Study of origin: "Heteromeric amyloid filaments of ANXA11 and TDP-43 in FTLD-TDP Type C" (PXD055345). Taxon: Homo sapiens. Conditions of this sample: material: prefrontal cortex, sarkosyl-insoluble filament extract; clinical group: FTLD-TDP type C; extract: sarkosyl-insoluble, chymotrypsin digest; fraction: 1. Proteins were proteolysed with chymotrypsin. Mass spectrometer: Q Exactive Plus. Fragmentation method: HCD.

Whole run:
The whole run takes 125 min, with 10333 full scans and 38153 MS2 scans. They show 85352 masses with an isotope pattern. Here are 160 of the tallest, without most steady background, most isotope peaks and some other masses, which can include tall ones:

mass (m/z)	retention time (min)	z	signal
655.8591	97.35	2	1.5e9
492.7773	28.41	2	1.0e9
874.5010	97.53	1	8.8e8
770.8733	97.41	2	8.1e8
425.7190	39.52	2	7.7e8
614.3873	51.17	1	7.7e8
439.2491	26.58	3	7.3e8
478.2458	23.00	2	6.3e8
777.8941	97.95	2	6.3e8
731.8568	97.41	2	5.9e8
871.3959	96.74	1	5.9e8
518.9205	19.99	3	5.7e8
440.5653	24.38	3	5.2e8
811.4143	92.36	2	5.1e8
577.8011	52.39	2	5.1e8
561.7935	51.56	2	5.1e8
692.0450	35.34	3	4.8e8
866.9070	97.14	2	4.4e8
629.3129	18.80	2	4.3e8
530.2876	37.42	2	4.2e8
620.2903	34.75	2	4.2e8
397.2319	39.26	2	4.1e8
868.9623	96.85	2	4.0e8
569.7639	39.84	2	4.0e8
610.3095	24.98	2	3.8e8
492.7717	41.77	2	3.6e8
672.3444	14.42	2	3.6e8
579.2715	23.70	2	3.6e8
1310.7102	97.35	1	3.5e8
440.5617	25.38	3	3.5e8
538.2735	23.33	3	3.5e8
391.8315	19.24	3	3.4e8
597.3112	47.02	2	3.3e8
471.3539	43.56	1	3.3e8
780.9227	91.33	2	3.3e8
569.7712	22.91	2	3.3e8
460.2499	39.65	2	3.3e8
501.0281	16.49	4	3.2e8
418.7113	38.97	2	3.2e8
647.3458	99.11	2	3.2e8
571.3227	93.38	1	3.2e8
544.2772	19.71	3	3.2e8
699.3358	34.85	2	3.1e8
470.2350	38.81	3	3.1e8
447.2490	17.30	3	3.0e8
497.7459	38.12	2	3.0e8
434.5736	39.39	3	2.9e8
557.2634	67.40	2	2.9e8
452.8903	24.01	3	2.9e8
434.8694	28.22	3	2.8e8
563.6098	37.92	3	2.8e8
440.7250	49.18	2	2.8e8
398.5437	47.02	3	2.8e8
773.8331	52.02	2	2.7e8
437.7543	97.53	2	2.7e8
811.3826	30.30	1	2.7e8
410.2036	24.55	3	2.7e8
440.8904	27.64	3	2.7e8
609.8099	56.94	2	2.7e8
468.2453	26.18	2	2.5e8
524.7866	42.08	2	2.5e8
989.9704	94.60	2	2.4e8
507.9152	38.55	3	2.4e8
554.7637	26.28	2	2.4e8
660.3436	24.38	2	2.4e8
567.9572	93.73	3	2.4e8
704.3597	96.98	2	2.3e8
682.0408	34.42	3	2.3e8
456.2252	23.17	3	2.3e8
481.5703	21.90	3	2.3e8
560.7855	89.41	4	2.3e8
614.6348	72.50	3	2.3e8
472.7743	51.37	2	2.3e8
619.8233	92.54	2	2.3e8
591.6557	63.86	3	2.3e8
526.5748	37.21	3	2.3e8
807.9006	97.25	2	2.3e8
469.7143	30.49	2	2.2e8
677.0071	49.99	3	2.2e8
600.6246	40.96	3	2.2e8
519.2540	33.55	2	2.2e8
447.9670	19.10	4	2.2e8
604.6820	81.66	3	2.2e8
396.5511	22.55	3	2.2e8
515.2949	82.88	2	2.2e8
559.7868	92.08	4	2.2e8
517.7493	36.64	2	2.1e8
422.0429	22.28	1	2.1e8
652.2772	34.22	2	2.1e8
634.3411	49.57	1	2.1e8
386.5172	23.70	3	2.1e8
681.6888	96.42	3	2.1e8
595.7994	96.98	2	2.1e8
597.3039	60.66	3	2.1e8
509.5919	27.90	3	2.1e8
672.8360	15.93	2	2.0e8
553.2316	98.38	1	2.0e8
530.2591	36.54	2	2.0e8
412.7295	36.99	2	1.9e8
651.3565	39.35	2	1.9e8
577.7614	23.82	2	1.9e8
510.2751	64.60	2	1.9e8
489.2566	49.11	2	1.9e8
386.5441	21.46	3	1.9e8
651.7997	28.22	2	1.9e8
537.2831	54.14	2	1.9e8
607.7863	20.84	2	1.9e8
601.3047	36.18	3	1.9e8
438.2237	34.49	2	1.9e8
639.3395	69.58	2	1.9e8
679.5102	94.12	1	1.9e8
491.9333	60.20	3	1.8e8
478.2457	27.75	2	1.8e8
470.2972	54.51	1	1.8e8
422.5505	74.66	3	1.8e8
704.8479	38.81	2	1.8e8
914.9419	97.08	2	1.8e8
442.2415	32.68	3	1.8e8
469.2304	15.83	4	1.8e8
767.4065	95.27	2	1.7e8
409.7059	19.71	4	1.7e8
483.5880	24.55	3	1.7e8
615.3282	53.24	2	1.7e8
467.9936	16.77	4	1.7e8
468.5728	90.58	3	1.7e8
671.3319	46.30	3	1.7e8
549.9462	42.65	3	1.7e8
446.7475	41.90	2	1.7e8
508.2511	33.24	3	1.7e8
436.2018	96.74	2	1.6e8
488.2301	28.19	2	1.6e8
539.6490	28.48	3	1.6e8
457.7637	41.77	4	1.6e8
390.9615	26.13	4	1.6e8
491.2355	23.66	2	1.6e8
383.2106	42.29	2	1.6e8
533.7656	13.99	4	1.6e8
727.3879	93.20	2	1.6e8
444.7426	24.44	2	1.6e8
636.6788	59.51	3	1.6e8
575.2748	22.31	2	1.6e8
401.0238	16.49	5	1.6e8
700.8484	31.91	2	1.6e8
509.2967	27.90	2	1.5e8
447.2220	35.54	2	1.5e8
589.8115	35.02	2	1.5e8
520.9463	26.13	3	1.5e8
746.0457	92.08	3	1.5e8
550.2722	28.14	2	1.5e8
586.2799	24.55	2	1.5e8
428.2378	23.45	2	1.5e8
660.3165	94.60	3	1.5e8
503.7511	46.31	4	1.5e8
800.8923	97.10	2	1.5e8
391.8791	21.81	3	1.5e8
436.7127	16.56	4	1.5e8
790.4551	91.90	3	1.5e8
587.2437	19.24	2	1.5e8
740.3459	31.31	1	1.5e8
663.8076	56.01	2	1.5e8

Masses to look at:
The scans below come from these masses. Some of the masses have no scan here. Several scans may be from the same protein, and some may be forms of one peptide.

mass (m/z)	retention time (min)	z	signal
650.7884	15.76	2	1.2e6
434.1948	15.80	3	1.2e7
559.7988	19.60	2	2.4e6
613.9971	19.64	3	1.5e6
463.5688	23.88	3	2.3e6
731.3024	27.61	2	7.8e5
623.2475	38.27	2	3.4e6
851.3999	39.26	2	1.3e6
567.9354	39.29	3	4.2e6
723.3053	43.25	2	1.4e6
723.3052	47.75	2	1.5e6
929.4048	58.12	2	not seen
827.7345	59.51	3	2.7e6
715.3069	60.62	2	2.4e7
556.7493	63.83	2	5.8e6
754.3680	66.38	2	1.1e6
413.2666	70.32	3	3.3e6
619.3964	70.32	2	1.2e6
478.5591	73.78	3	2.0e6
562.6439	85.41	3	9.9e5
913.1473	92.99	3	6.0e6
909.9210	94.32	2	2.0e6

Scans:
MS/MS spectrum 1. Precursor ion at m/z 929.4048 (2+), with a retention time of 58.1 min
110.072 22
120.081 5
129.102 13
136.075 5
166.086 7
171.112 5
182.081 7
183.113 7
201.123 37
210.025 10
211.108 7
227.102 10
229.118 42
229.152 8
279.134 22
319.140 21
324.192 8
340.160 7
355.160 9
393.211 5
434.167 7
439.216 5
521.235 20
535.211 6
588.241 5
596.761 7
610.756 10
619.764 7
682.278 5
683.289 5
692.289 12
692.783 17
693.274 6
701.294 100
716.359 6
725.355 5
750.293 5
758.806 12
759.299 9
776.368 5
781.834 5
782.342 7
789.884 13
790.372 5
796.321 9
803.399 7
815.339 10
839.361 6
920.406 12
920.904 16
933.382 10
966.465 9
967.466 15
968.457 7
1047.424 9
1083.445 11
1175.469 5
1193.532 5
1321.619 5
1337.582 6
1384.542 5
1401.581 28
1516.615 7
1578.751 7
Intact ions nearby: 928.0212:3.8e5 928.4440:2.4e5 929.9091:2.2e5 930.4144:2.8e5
Best candidate: EVLDPEQNHNFTDHY
Estimated confidence: high, 99%
Fragment annotation:
182.081  y1
319.140  y2
434.167  y3
535.211  y4
682.278  y5
796.321  y6
933.382  y7
1047.424  y8
1175.469  y9
588.241  y9^2+
1401.581  y11
701.294  y11^2+
1516.615  y12
758.806  y12^2+
815.339  y13^2+
229.118  b2
1384.542  y11-17
692.289  y11-18^2+
692.783  y11-17^2+
750.293  y12-17^2+
211.108  b2-18
324.192  b3-18
439.216  b4-18
201.123  a2
920.406  parent-18^2+
920.904  parent-17^2+
227.102  int(PE)
355.160  int(PEQ)
110.072  imm(H)
120.081  imm(F)
136.075  imm(Y)

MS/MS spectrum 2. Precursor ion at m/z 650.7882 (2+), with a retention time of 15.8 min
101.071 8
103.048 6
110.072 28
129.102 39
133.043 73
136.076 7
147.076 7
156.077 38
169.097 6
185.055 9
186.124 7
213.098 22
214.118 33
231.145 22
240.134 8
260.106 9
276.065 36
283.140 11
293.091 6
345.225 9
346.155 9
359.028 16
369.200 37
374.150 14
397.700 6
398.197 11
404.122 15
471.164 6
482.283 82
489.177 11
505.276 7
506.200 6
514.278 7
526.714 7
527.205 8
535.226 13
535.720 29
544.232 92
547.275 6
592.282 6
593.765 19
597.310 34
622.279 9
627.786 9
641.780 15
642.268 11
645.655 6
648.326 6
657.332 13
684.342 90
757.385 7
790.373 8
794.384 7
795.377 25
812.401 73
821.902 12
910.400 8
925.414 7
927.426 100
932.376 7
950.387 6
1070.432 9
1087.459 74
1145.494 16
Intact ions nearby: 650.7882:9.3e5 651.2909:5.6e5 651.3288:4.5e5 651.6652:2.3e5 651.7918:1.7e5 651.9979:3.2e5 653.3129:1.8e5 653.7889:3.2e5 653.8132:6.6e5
Best candidate: GGVC(cam)DQSDIRGH
Estimated confidence: high, 99%
Fragment annotation:
156.077  y1
213.098  y2
369.200  y3
482.283  y4
597.310  y5
684.342  y6
812.401  y7
927.426  y8
1087.459  y9
544.232  y9^2+
593.765  y10^2+
622.279  y11^2+
214.118  b3
374.150  b4
489.177  b5
932.376  b9
1145.494  b11
794.384  y7-18
795.377  y7-17
397.700  y7-18^2+
910.400  y8-17
1070.432  y9-17
535.226  y9-18^2+
535.720  y9-17^2+
471.164  b5-18
186.124  a3
346.155  a4
641.780  parent-18^2+
260.106  int(VC(cam))
276.065  int(C(cam)D)
404.122  int(C(cam)DQ)
101.071  imm(Q)
110.072  imm(H)
133.043  imm(C(cam))

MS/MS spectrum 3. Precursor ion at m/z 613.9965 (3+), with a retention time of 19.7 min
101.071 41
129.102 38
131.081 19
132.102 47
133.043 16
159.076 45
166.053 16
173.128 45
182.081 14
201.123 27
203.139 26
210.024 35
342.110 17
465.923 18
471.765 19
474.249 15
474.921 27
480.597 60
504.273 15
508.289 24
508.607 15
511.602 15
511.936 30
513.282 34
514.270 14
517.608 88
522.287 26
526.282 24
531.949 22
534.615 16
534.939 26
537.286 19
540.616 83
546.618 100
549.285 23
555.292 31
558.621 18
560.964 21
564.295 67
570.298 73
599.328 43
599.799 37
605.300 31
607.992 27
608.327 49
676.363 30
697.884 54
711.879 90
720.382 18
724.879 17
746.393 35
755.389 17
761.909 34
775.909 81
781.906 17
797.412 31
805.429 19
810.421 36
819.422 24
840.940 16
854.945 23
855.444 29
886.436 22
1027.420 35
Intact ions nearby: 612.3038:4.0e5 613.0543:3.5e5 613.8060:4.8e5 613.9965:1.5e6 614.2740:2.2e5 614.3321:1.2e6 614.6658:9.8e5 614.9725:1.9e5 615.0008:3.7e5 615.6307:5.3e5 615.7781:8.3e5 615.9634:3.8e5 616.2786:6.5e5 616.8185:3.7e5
Best candidate: RATGGNRTKTPGPGAQSAL
Estimated confidence: fairly high, 90%
Fragment annotation:
132.102  y1
203.139  y2
797.412  y9
471.765  b9^2+
522.287  b10^2+
599.328  b12^2+
676.363  b14^2+
711.879  b15^2+
775.909  b16^2+
819.422  b17^2+
854.945  b18^2+
555.292  y12-18^2+
513.282  b10-18^2+
810.421  b17-18^2+
607.992  parent-18^3+
608.327  parent-17^3+
101.071  imm(Q)
855.444  b18^2+ iso1

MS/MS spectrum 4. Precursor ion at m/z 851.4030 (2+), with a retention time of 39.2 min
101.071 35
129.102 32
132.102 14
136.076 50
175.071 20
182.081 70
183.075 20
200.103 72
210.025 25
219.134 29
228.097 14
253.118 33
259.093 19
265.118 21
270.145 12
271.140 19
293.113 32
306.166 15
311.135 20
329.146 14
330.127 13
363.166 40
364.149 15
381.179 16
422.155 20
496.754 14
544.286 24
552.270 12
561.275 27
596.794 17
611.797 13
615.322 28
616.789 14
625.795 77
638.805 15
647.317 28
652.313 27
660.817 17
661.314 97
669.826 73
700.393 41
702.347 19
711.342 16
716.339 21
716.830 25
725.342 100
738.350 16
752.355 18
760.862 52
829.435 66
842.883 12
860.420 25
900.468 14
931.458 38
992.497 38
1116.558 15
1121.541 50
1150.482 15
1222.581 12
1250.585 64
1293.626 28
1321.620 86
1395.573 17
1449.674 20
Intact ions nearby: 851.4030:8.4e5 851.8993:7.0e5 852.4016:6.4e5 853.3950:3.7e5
Best candidate: ANKRMVEYEEAQAY
Estimated confidence: fairly high, 90%
Fragment annotation:
182.081  y1
253.118  y2
381.179  y3
700.393  b6
829.435  b7
992.497  b8
496.754  b8^2+
1121.541  b9
561.275  b9^2+
1250.585  b10
625.795  b10^2+
1321.620  b11
661.314  b11^2+
1449.674  b12
725.342  b12^2+
760.862  b13^2+
363.166  y3-18
364.149  y3-17
552.270  b9-18^2+
616.789  b10-18^2+
652.313  b11-18^2+
716.339  b12-18^2+
716.830  b12-17^2+
752.355  b13-17^2+
1222.581  a10
1293.626  a11
842.883  parent-17^2+
200.103  int(AQ)
259.093  int(EE)
265.118  int(EY-28)
271.140  int(AQA)
293.113  int(EY)
311.135  int(EAQ-18)
329.146  int(EAQ)
330.127  int(EEA)
422.155  int(EYE)
101.071  imm(Q)
136.076  imm(Y)

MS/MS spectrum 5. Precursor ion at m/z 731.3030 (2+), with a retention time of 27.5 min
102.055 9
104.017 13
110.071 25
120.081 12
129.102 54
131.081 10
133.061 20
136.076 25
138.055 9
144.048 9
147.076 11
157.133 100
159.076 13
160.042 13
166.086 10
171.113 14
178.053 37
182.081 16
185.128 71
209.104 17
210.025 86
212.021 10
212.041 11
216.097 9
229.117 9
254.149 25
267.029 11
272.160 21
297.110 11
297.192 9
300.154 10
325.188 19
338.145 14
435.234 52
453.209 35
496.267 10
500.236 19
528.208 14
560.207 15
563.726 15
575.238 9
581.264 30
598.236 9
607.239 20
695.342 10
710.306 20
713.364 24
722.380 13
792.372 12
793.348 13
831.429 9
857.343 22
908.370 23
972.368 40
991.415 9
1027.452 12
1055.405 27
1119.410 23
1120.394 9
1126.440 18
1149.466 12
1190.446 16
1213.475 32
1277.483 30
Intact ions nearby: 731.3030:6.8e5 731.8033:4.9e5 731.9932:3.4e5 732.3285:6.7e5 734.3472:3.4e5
Best candidate: ALSAM(ox)DM(ox)EQRDY
Estimated confidence: high, 99%
Fragment annotation:
182.081  y1
297.110  y2
453.209  y3
581.264  y4
710.306  y5
857.343  y6
972.368  y7
1119.410  y8
560.207  y8^2+
1190.446  y9
1277.483  y10
185.128  b2
272.160  b3
793.348  y6-64
908.370  y7-64
1055.405  y8-64
528.208  y8-64^2+
1126.440  y9-64
1213.475  y10-64
254.149  b3-18
325.188  b4-18
157.133  a2
102.055  imm(E)
136.076  imm(Y)

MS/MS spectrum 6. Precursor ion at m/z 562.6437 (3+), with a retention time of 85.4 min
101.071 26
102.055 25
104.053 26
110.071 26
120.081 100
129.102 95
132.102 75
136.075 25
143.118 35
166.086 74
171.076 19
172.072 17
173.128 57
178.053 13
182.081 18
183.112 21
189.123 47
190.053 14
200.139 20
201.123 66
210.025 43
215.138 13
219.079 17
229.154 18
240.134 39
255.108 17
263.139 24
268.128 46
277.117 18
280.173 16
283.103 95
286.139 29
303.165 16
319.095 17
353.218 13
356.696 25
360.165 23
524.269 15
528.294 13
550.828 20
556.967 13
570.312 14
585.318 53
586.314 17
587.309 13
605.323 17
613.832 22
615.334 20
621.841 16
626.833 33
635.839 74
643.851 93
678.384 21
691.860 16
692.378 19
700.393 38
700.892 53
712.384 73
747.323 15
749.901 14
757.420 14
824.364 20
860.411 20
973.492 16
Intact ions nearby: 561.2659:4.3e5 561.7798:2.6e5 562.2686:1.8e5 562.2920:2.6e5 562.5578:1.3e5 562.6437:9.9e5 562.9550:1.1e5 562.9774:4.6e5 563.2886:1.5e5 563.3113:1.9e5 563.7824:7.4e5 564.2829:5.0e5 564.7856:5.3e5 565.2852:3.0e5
Best candidate: VTAKDAERAINTLNGL
Estimated confidence: high, 99%
Fragment annotation:
132.102  y1
189.123  y2
303.165  y3
201.123  b2
586.314  b6
528.294  b10^2+
585.318  b11^2+
635.839  b12^2+
692.378  b13^2+
286.139  y3-17
183.112  b2-18
626.833  b12-18^2+
173.128  a2
556.967  parent-17^3+
102.055  imm(E)

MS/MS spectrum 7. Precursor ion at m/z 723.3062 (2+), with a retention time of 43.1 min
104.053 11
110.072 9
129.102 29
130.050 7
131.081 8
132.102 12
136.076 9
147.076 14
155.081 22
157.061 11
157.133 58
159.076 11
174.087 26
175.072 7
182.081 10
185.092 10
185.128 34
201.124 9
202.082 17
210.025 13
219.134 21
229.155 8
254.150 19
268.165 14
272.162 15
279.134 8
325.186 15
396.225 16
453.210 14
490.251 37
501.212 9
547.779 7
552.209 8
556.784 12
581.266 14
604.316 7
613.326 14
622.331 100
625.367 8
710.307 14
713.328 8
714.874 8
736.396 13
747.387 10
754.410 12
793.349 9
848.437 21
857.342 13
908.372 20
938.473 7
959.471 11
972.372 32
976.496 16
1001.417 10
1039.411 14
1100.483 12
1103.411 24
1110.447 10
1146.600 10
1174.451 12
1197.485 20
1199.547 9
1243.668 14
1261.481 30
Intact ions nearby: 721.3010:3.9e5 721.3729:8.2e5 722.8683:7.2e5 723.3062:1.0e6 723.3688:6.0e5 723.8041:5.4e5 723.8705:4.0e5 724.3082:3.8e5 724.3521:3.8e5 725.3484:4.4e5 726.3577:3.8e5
Against scan 5, this peptide measures about 15.99 Da lighter. The peaks in common include that scan's b2, b3, y1, y3, y4, y5, y6 and y7. Moved by the same mass, divided by the ion's charge: that scan's y8 to 1103.411, y8^2+ to 552.209, y9 to 1174.451, y10 to 1261.481.
Best candidate: ALSAMDM(ox)EQRDY
Estimated confidence: high, 99%
Fragment annotation:
182.081  y1
453.210  y3
581.266  y4
710.307  y5
857.342  y6
972.372  y7
1103.411  y8
552.209  y8^2+
1174.451  y9
1261.481  y10
185.128  b2
272.162  b3
793.349  y6-64
908.372  y7-64
1039.411  y8-64
1110.447  y9-64
1197.485  y10-64
254.150  b3-18
325.186  b4-18
157.133  a2
104.053  imm(M)
136.076  imm(Y)

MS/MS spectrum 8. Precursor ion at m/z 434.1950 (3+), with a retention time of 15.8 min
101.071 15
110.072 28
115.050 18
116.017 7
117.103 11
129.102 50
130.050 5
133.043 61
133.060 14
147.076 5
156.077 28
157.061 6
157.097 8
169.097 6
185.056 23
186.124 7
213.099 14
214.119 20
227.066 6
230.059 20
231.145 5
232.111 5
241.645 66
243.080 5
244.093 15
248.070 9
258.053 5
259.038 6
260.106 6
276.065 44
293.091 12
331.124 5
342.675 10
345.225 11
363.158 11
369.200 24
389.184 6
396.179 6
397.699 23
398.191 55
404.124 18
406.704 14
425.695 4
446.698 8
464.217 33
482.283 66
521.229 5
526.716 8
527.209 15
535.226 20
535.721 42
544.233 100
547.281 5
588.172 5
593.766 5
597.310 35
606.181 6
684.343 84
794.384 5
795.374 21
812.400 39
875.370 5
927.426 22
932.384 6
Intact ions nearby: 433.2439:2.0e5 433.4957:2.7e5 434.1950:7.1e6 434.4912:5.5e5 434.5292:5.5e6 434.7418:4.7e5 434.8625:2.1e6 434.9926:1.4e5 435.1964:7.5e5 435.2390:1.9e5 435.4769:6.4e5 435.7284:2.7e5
The same neutral mass as scan 2, in a different charge state and at about the same time. Recurring here: scan 2's y3, y4, y5, y6, y7, y8, y9^2+ and y10^2+.
Best candidate: GGVC(cam)DQSDIRGH
Estimated confidence: high, 99%
Fragment annotation:
156.077  y1
213.099  y2
369.200  y3
482.283  y4
241.645  y4^2+
597.310  y5
684.343  y6
342.675  y6^2+
812.400  y7
406.704  y7^2+
927.426  y8
464.217  y8^2+
544.233  y9^2+
363.158  y9^3+
593.766  y10^2+
396.179  y10^3+
115.050  b2
214.119  b3
932.384  b9
794.384  y7-18
795.374  y7-17
397.699  y7-18^2+
398.191  y7-17^2+
535.226  y9-18^2+
535.721  y9-17^2+
186.124  a3
129.102  int(GV-28)
157.097  int(GV)
232.111  int(VC(cam)-28)
244.093  int(DQ)
248.070  int(C(cam)D-28)
260.106  int(VC(cam))
276.065  int(C(cam)D)
331.124  int(DQS)
404.124  int(C(cam)DQ)
101.071  imm(Q)
110.072  imm(H)
133.043  imm(C(cam))

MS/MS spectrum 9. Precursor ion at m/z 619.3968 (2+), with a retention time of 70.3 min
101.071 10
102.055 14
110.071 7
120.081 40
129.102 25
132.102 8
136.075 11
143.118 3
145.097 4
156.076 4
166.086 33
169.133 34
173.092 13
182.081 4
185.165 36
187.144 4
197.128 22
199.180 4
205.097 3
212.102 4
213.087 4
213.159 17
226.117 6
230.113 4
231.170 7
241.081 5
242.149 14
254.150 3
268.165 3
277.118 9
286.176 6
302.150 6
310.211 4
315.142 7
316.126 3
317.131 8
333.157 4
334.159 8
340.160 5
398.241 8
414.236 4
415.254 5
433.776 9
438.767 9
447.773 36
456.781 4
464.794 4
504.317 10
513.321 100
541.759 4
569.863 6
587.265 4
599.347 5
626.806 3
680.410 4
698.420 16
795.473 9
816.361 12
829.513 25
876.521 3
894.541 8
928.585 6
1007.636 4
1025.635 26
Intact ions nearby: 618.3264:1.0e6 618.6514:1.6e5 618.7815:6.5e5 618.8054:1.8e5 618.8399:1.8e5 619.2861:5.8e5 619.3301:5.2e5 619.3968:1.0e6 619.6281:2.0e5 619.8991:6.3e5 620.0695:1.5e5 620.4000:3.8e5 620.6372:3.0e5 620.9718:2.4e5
Best candidate: VLPVGGIKDKVL
Estimated confidence: high, 99%
Fragment annotation:
132.102  y1
231.170  y2
829.513  y8
928.585  y9
464.794  y9^2+
1025.635  y10
513.321  y10^2+
569.863  y11^2+
213.159  b2
310.211  b3
504.317  b10^2+
185.165  a2
254.150  int(PVG)
414.236  int(GIKD)

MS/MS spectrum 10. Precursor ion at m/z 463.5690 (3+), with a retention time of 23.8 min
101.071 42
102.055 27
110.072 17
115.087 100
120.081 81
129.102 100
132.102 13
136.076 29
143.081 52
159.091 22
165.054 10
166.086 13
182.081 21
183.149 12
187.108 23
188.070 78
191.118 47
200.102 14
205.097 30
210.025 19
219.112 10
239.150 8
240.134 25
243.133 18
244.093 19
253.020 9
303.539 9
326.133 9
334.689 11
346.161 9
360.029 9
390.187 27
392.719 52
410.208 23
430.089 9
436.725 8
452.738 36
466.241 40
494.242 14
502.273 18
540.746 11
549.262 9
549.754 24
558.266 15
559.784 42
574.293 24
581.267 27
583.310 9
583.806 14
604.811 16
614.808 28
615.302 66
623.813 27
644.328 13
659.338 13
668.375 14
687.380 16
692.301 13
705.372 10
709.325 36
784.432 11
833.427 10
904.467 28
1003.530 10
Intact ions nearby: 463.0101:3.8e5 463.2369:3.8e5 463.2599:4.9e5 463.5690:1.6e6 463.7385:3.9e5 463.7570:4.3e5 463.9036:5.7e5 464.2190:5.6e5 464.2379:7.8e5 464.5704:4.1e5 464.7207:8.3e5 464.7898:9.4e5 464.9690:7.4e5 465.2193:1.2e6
Best candidate: AAQDVAQRC(cam)KEL
Estimated confidence: high, 99%
Fragment annotation:
132.102  y1
705.372  y5
833.427  y6
904.467  y7
452.738  y7^2+
1003.530  y8
502.273  y8^2+
559.784  y9^2+
623.813  y10^2+
659.338  y11^2+
143.081  b2
243.133  y2-18
614.808  y10-18^2+
615.302  y10-17^2+
115.087  a2
101.071  imm(Q)
102.055  imm(E)

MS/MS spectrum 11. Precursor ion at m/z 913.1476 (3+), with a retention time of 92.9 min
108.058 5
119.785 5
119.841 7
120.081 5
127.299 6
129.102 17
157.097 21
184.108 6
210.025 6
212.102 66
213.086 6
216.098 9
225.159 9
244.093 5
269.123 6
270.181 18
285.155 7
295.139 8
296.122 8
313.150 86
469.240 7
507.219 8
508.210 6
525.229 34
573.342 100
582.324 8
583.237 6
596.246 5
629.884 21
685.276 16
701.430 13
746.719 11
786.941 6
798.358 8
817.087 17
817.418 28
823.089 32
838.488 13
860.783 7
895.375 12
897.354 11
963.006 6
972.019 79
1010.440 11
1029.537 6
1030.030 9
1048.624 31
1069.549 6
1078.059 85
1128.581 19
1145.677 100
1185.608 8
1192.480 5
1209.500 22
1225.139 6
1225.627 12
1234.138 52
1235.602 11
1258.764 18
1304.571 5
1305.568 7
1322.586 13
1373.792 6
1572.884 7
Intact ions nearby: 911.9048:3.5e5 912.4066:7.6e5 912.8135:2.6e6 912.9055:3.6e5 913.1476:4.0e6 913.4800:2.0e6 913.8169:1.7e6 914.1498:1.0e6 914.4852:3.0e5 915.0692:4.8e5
Best candidate: GVIPNTPDPASDAQDLPPLHRIGTAAL as its M+1 isotope
Estimated confidence: high, 99%
Fragment annotation:
701.430  y7
838.488  y8
1048.624  y10
1145.677  y11
573.342  y11^2+
1258.764  y12
629.884  y12^2+
1373.792  y13
1572.884  y15
786.941  y15^2+
972.019  y19^2+
1029.537  y20^2+
1078.059  y21^2+
1128.581  y22^2+
1185.608  y23^2+
1234.138  y24^2+
823.089  y24^3+
860.783  y25^3+
157.097  b2
270.181  b3
582.324  b6
963.006  y19-18^2+
1069.549  y21-17^2+
1225.627  y24-17^2+
129.102  a2
184.108  int(PN-28)
212.102  int(PN)
213.086  int(PD)
216.098  int(NT)
244.093  int(QD)
295.139  int(PNT-18)
313.150  int(PNT)
525.229  int(PNTPD)
583.237  int(PDPASD)
1030.030  y20^2+ iso1

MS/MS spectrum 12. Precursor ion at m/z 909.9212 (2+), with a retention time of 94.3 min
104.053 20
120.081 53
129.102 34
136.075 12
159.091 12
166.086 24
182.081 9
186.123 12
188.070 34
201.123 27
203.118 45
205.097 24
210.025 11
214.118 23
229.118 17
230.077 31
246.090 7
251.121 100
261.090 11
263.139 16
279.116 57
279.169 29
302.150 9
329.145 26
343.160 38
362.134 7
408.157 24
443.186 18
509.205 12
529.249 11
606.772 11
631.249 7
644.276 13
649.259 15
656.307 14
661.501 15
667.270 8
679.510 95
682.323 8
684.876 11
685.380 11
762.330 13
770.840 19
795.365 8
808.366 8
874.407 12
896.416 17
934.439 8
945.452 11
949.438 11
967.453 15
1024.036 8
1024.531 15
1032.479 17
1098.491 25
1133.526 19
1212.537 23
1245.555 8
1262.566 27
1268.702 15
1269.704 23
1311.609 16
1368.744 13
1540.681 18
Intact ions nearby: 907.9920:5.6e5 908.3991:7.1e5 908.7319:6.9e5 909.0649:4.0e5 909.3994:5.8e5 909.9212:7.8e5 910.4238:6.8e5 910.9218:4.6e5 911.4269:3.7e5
Best candidate: FMETSAKTAMNVNDLF
Estimated confidence: high, 99%
Fragment annotation:
166.086  y1
279.169  y2
279.116  b2
408.157  b3
509.205  b4
667.270  b6
795.365  b7
896.416  b8
967.453  b9
1098.491  b10
1212.537  b11
606.772  b11^2+
1311.609  b12
656.307  b12^2+
1540.681  b14
770.840  b14^2+
649.259  b6-18
949.438  b9-18
762.330  b14-17^2+
251.121  a2
186.123  int(NV-28)
201.123  int(DL-28)
214.118  int(NV)
229.118  int(DL)
230.077  int(ND)
246.090  int(MN)
261.090  int(ME)
329.145  int(VND)
343.160  int(NDL)
362.134  int(MET)
443.186  int(NVND)
104.053  imm(M)
120.081  imm(F)

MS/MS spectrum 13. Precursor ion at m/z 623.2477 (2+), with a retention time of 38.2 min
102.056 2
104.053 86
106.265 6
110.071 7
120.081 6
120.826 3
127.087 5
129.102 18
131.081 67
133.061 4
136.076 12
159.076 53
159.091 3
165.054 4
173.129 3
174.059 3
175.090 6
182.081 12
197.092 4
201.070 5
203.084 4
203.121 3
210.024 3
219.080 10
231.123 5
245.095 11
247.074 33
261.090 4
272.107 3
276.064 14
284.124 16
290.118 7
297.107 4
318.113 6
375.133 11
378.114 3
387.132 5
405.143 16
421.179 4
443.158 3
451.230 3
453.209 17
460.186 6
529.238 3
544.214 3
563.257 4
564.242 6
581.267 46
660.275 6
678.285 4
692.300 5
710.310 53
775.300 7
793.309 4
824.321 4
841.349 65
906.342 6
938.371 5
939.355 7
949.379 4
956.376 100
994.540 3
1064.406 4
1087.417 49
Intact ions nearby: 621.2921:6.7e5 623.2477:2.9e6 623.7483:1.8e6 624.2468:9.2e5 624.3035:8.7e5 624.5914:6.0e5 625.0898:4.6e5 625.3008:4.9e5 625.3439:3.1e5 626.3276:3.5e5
Against scan 7, the neutral mass is about 200.12 Da lighter. The peaks in common include scan 7's y1, y3, y4 and y5.
Best candidate: SAMDMEQRDY
Estimated confidence: high, 99%
Fragment annotation:
182.081  y1
297.107  y2
453.209  y3
581.267  y4
710.310  y5
841.349  y6
421.179  y6^2+
956.376  y7
1087.417  y8
544.214  y8^2+
159.076  b2
290.118  b3
405.143  b4
949.379  b8
1064.406  b9
563.257  y4-18
564.242  y4-17
692.300  y5-18
824.321  y6-17
938.371  y7-18
939.355  y7-17
272.107  b3-18
387.132  b4-18
131.081  a2
175.090  int(AM-28)
203.084  int(AM)
219.080  int(MD-28)
247.074  int(MD)
261.090  int(ME)
318.113  int(AMD)
378.114  int(MDM)
529.238  int(EQRD)
102.056  imm(E)
104.053  imm(M)
136.076  imm(Y)

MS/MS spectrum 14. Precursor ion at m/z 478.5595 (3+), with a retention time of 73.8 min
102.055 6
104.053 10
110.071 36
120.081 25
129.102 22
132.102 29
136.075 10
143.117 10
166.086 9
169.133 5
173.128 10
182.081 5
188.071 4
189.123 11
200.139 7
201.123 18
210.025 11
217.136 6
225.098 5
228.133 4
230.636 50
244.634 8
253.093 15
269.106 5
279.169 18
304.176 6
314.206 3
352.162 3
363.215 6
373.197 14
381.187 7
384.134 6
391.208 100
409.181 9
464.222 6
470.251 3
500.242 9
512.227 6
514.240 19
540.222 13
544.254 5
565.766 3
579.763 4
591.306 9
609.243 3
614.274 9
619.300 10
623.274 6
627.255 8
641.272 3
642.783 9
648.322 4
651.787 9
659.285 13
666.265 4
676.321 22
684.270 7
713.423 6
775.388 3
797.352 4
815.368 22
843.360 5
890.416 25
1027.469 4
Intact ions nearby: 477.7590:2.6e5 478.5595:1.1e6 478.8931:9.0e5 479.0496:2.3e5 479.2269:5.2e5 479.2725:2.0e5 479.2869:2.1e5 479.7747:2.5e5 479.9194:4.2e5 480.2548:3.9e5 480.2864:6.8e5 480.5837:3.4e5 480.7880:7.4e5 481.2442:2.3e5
Best candidate: RFSPMGVDHMSGL
Estimated confidence: high, 99%
Fragment annotation:
132.102  y1
189.123  y2
544.254  y5
659.285  y6
815.368  y8
304.176  b2
391.208  b3
244.634  b4^2+
619.300  b5
676.321  b6
775.388  b7
890.416  b8
1027.469  b9
514.240  b9^2+
579.763  b10^2+
623.274  b11^2+
651.787  b12^2+
641.272  y6-18
797.352  y8-18
373.197  b3-18
470.251  b4-18
614.274  b11-18^2+
642.783  b12-18^2+
363.215  a3
591.306  a5
648.322  a6
225.098  int(DH-28)
253.093  int(DH)
269.106  int(HM)
352.162  int(VDH)
384.134  int(DHM)
409.181  int(GVDH)
104.053  imm(M)
110.071  imm(H)
120.081  imm(F)

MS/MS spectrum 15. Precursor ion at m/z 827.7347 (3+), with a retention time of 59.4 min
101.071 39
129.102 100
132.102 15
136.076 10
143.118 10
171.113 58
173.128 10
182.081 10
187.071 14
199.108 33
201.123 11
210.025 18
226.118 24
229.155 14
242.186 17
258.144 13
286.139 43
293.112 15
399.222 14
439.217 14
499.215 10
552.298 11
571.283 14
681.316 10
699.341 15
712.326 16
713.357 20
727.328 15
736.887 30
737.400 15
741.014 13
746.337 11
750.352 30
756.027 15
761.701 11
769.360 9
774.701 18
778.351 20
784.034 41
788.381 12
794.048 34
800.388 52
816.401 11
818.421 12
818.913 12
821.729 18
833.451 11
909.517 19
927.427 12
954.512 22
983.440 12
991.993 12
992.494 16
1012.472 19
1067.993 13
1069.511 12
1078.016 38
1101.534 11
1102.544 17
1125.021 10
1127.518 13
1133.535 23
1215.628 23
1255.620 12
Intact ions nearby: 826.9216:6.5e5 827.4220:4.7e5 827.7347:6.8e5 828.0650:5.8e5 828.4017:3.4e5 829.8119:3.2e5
Best candidate: TPQGDSDN(deam)GKENQTVHKNLDGLL
Estimated confidence: fairly high, 85%
Fragment annotation:
132.102  y1
909.517  y8
833.451  y15^2+
991.993  y18^2+
1078.016  y20^2+
761.701  y21^3+
794.048  y22^3+
199.108  b2
499.215  b5
399.222  y4-18
1069.511  y20-17^2+
1133.535  y21-17^2+
171.113  a2
821.729  parent-18^3+
286.139  int(LDG)
101.071  imm(Q)
992.494  y18^2+ iso1

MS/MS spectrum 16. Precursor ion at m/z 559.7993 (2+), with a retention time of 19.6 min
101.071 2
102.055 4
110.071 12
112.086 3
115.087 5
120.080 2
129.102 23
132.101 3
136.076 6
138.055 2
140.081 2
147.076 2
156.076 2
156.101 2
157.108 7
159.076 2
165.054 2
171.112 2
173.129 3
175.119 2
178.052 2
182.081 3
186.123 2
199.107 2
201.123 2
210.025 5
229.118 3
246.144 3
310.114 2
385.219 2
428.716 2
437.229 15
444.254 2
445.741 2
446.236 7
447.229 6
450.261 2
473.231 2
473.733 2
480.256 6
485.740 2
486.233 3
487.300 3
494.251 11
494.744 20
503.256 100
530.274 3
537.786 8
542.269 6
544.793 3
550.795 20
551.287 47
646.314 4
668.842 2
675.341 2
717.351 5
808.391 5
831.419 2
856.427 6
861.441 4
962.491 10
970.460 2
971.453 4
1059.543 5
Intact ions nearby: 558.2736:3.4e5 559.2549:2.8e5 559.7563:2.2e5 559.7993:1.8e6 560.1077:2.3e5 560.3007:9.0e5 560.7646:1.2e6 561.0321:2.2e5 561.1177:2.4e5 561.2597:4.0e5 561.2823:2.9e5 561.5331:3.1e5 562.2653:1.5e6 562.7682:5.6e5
Best candidate: RTSVDSARNL
Estimated confidence: high, 99%
Fragment annotation:
132.101  y1
246.144  y2
675.341  y6
861.441  y8
962.491  y9
444.254  b4
646.314  b6
717.351  b7
437.229  b8^2+
494.251  b9^2+
229.118  y2-17
385.219  y3-17
473.231  y9-17^2+
856.427  b8-17
428.716  b8-17^2+
970.460  b9-17
485.740  b9-17^2+
550.795  parent-18^2+
551.287  parent-17^2+
112.086  imm(R-17)
473.733  y9-17^2+ iso1

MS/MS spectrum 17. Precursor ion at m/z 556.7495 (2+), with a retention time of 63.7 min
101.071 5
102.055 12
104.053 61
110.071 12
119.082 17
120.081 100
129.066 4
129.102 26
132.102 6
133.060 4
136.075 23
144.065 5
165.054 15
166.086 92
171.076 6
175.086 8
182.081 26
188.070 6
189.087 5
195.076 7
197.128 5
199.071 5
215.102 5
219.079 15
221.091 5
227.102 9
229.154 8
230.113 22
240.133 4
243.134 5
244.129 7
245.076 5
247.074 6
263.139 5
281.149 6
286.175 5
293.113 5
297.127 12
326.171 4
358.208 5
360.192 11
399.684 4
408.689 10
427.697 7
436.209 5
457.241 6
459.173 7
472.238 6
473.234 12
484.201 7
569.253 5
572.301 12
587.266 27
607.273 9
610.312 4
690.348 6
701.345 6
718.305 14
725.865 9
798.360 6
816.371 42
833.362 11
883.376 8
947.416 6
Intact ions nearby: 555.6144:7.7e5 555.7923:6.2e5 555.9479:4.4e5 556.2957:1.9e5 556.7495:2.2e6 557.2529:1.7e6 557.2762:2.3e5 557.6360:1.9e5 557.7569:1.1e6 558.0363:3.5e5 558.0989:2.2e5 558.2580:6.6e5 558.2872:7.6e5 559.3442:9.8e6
Best candidate: TQKDVEDMF
Estimated confidence: high, 99%
Fragment annotation:
166.086  y1
297.127  y2
230.113  b2
358.208  b3
473.234  b4
572.301  b5
701.345  b6
816.371  b7
408.689  b7^2+
947.416  b8
798.360  b7-18
399.684  b7-18^2+
215.102  int(DV)
219.079  int(DM-28)
244.129  int(KD)
245.076  int(ED)
247.074  int(DM)
459.173  int(DVED)
472.238  int(KDVE)
101.071  imm(Q)
102.055  imm(E)
104.053  imm(M)
120.081  imm(F)

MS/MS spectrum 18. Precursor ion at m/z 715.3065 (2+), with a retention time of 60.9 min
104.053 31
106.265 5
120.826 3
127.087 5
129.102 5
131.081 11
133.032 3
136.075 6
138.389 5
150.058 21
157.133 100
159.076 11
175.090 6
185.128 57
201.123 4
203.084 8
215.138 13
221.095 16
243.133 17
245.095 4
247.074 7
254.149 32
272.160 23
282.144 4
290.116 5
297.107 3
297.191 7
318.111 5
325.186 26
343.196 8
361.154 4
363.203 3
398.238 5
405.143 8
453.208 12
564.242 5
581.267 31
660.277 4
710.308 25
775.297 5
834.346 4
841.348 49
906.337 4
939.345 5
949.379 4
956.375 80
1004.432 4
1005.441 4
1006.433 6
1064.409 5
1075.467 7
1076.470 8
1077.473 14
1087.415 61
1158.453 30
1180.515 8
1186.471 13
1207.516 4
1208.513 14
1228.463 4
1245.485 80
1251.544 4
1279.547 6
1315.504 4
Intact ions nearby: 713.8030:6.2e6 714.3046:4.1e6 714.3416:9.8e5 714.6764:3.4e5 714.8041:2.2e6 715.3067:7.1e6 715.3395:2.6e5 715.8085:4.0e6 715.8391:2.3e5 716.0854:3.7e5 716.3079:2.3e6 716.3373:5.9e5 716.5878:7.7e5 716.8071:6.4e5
Compared with scan 7, the neutral mass is about 16.00 Da lighter. The peaks in common include that scan's b2, b3, y3, y4 and y5. Shifted by that mass: that scan's y6 to 841.348, y7 to 956.375, y8 to 1087.415, y9 to 1158.453, y10 to 1245.485.
Best candidate: ALSAMDMEQRDY
Estimated confidence: high, 99%
Fragment annotation:
297.107  y2
453.208  y3
581.267  y4
710.308  y5
841.348  y6
956.375  y7
1087.415  y8
1158.453  y9
1245.485  y10
185.128  b2
272.160  b3
343.196  b4
564.242  y4-17
939.345  y7-17
1228.463  y10-17
254.149  b3-18
325.186  b4-18
157.133  a2
131.081  int(SA-28)
159.076  int(SA)
175.090  int(AM-28)
201.123  int(LS)
203.084  int(AM)
247.074  int(MD)
290.116  int(SAM)
318.111  int(AMD)
405.143  int(SAMD)
104.053  imm(M)
136.075  imm(Y)

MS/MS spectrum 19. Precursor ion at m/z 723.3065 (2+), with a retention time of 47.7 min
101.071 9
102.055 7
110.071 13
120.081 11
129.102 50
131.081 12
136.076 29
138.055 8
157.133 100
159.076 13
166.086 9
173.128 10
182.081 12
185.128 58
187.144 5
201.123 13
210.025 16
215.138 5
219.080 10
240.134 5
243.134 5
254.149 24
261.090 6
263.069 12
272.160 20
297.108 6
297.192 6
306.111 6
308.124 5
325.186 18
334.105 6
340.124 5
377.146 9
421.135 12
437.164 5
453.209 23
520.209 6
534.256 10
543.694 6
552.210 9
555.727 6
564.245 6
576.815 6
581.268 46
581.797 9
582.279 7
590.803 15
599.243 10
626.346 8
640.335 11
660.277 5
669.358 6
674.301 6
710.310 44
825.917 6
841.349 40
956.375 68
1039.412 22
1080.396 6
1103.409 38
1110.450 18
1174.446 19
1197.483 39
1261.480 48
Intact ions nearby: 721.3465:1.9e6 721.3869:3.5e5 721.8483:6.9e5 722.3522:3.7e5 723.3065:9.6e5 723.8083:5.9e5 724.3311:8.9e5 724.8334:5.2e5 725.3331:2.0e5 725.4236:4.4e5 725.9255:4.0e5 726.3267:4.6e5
Same precursor as scan 7, but 5 min later. A modification may sit on another residue here, which would move the fragments between the two sites. Shared peaks include scan 7's y1, y3, y4, y5, y8, y8^2+, y9 and y10.
Best candidate: ALSAM(ox)DMEQRDY
Estimated confidence: high, 99%
Fragment annotation:
182.081  y1
297.108  y2
453.209  y3
581.268  y4
710.310  y5
841.349  y6
956.375  y7
1103.409  y8
552.210  y8^2+
1174.446  y9
1261.480  y10
185.128  b2
272.160  b3
564.245  y4-17
1039.412  y8-64
520.209  y8-64^2+
543.694  y8-17^2+
1110.450  y9-64
1197.483  y10-64
254.149  b3-18
325.186  b4-18
157.133  a2
131.081  int(SA-28)
159.076  int(SA)
173.128  int(LS-28)
201.123  int(LS)
219.080  int(AM(ox))
261.090  int(ME)
263.069  int(M(ox)D)
306.111  int(SAM(ox))
334.105  int(AM(ox)D)
421.135  int(SAM(ox)D)
101.071  imm(Q)
102.055  imm(E)
136.076  imm(Y)

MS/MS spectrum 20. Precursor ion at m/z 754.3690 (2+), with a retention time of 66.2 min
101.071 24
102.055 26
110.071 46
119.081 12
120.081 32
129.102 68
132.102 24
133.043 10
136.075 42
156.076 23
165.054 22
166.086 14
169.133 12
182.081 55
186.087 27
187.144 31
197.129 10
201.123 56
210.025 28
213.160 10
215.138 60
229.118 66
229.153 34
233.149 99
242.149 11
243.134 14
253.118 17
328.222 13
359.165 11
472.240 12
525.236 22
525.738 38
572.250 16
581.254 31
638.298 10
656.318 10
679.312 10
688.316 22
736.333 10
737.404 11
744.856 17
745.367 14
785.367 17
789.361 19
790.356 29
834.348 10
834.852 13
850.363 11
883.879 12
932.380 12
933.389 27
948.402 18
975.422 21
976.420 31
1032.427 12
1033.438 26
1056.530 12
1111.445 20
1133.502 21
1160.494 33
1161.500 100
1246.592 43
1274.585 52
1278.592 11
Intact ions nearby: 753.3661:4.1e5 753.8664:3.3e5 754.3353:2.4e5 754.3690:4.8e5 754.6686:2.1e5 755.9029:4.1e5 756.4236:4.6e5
Best candidate: VEASRMDGEGQLTL as its M+2 isotope
Estimated confidence: low, 55%
Could also be: VEASRMDGEGQ(deam)LTL as its M+1 isotope (low, 40%)
Either deamidation, or the instrument picked a heavier isotope.
Fragment annotation for the first candidate:
132.102  y1
233.149  y2
229.118  b2
789.361  b7
975.422  b9
1032.427  b10
1160.494  b11
215.138  y2-18
328.222  y3-18
656.318  b6-18
679.312  b13-17^2+
201.123  a2
744.856  parent-17^2+
101.071  imm(Q)
102.055  imm(E)
976.420  b9 iso1
1033.438  b10 iso1
1161.500  b11 iso1

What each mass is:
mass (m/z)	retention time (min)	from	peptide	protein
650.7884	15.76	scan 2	GGVC(cam)DQSDIRGH	LONP2
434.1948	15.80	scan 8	GGVC(cam)DQSDIRGH	LONP2
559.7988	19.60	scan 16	RTSVDSARNL	LONP2
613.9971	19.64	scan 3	RATGGNRTKTPGPGAQSAL	RPS14
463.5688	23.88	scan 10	AAQDVAQRC(cam)KEL	RPS14
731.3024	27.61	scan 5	ALSAM(ox)DM(ox)EQRDY	GLS
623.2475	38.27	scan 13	SAMDMEQRDY	GLS
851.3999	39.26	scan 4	ANKRMVEYEEAQAY	RAB5B
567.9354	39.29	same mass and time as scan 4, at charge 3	ANKRMVEYEEAQAY	RAB5B
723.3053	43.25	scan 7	ALSAMDM(ox)EQRDY	GLS
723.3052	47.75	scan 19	ALSAM(ox)DMEQRDY	GLS
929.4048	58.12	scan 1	EVLDPEQNHNFTDHY	LONP2
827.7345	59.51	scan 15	TPQGDSDN(deam)GKENQTVHKNLDGLL	GLS
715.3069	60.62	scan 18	ALSAMDMEQRDY	GLS
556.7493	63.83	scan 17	TQKDVEDMF	ELAVL1
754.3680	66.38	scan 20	VEASRMDGEGQLTL as its M+2 isotope (uncertain)	LONP2
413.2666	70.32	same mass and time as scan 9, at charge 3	VLPVGGIKDKVL	LONP2
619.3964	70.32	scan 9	VLPVGGIKDKVL	LONP2
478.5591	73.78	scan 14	RFSPMGVDHMSGL	ELAVL1
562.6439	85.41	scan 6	VTAKDAERAINTLNGL	ELAVL1
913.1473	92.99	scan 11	GVIPNTPDPASDAQDLPPLHRIGTAAL as its M+1 isotope	LONP2
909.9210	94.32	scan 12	FMETSAKTAMNVNDLF	RAB5B

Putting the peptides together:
- Scans 1, 2, 8, 9, 11, 16 and 20: 6 peptides of Lon protease homolog 2, peroxisomal (LONP2, Q86WA8). These scans cover residues 30-39, 58-84, 402-413, 461-475, 672-685 and 777-788 of its 852 residues.
- Scans 3 and 10: 2 peptides of Small ribosomal subunit protein uS11 (RPS14, P62263). These scans cover residues 77-88 and 98-116 of its 151 residues.
- Scans 4 and 12: 2 peptides of Ras-related protein Rab-5B (RAB5B, P61020). These scans cover residues 138-151 and 159-174 of its 215 residues.
- Scans 5, 7, 13, 15, 18 and 19: 3 peptides of Glutaminase kidney isoform, mitochondrial (GLS, O94925). These scans cover residues 573-584 and 647-669 of its 669 residues.
- Scans 6, 14 and 17: 3 peptides of ELAV-like protein 1 (ELAVL1, Q15717). These scans cover residues 69-84, 118-126 and 219-231 of its 326 residues.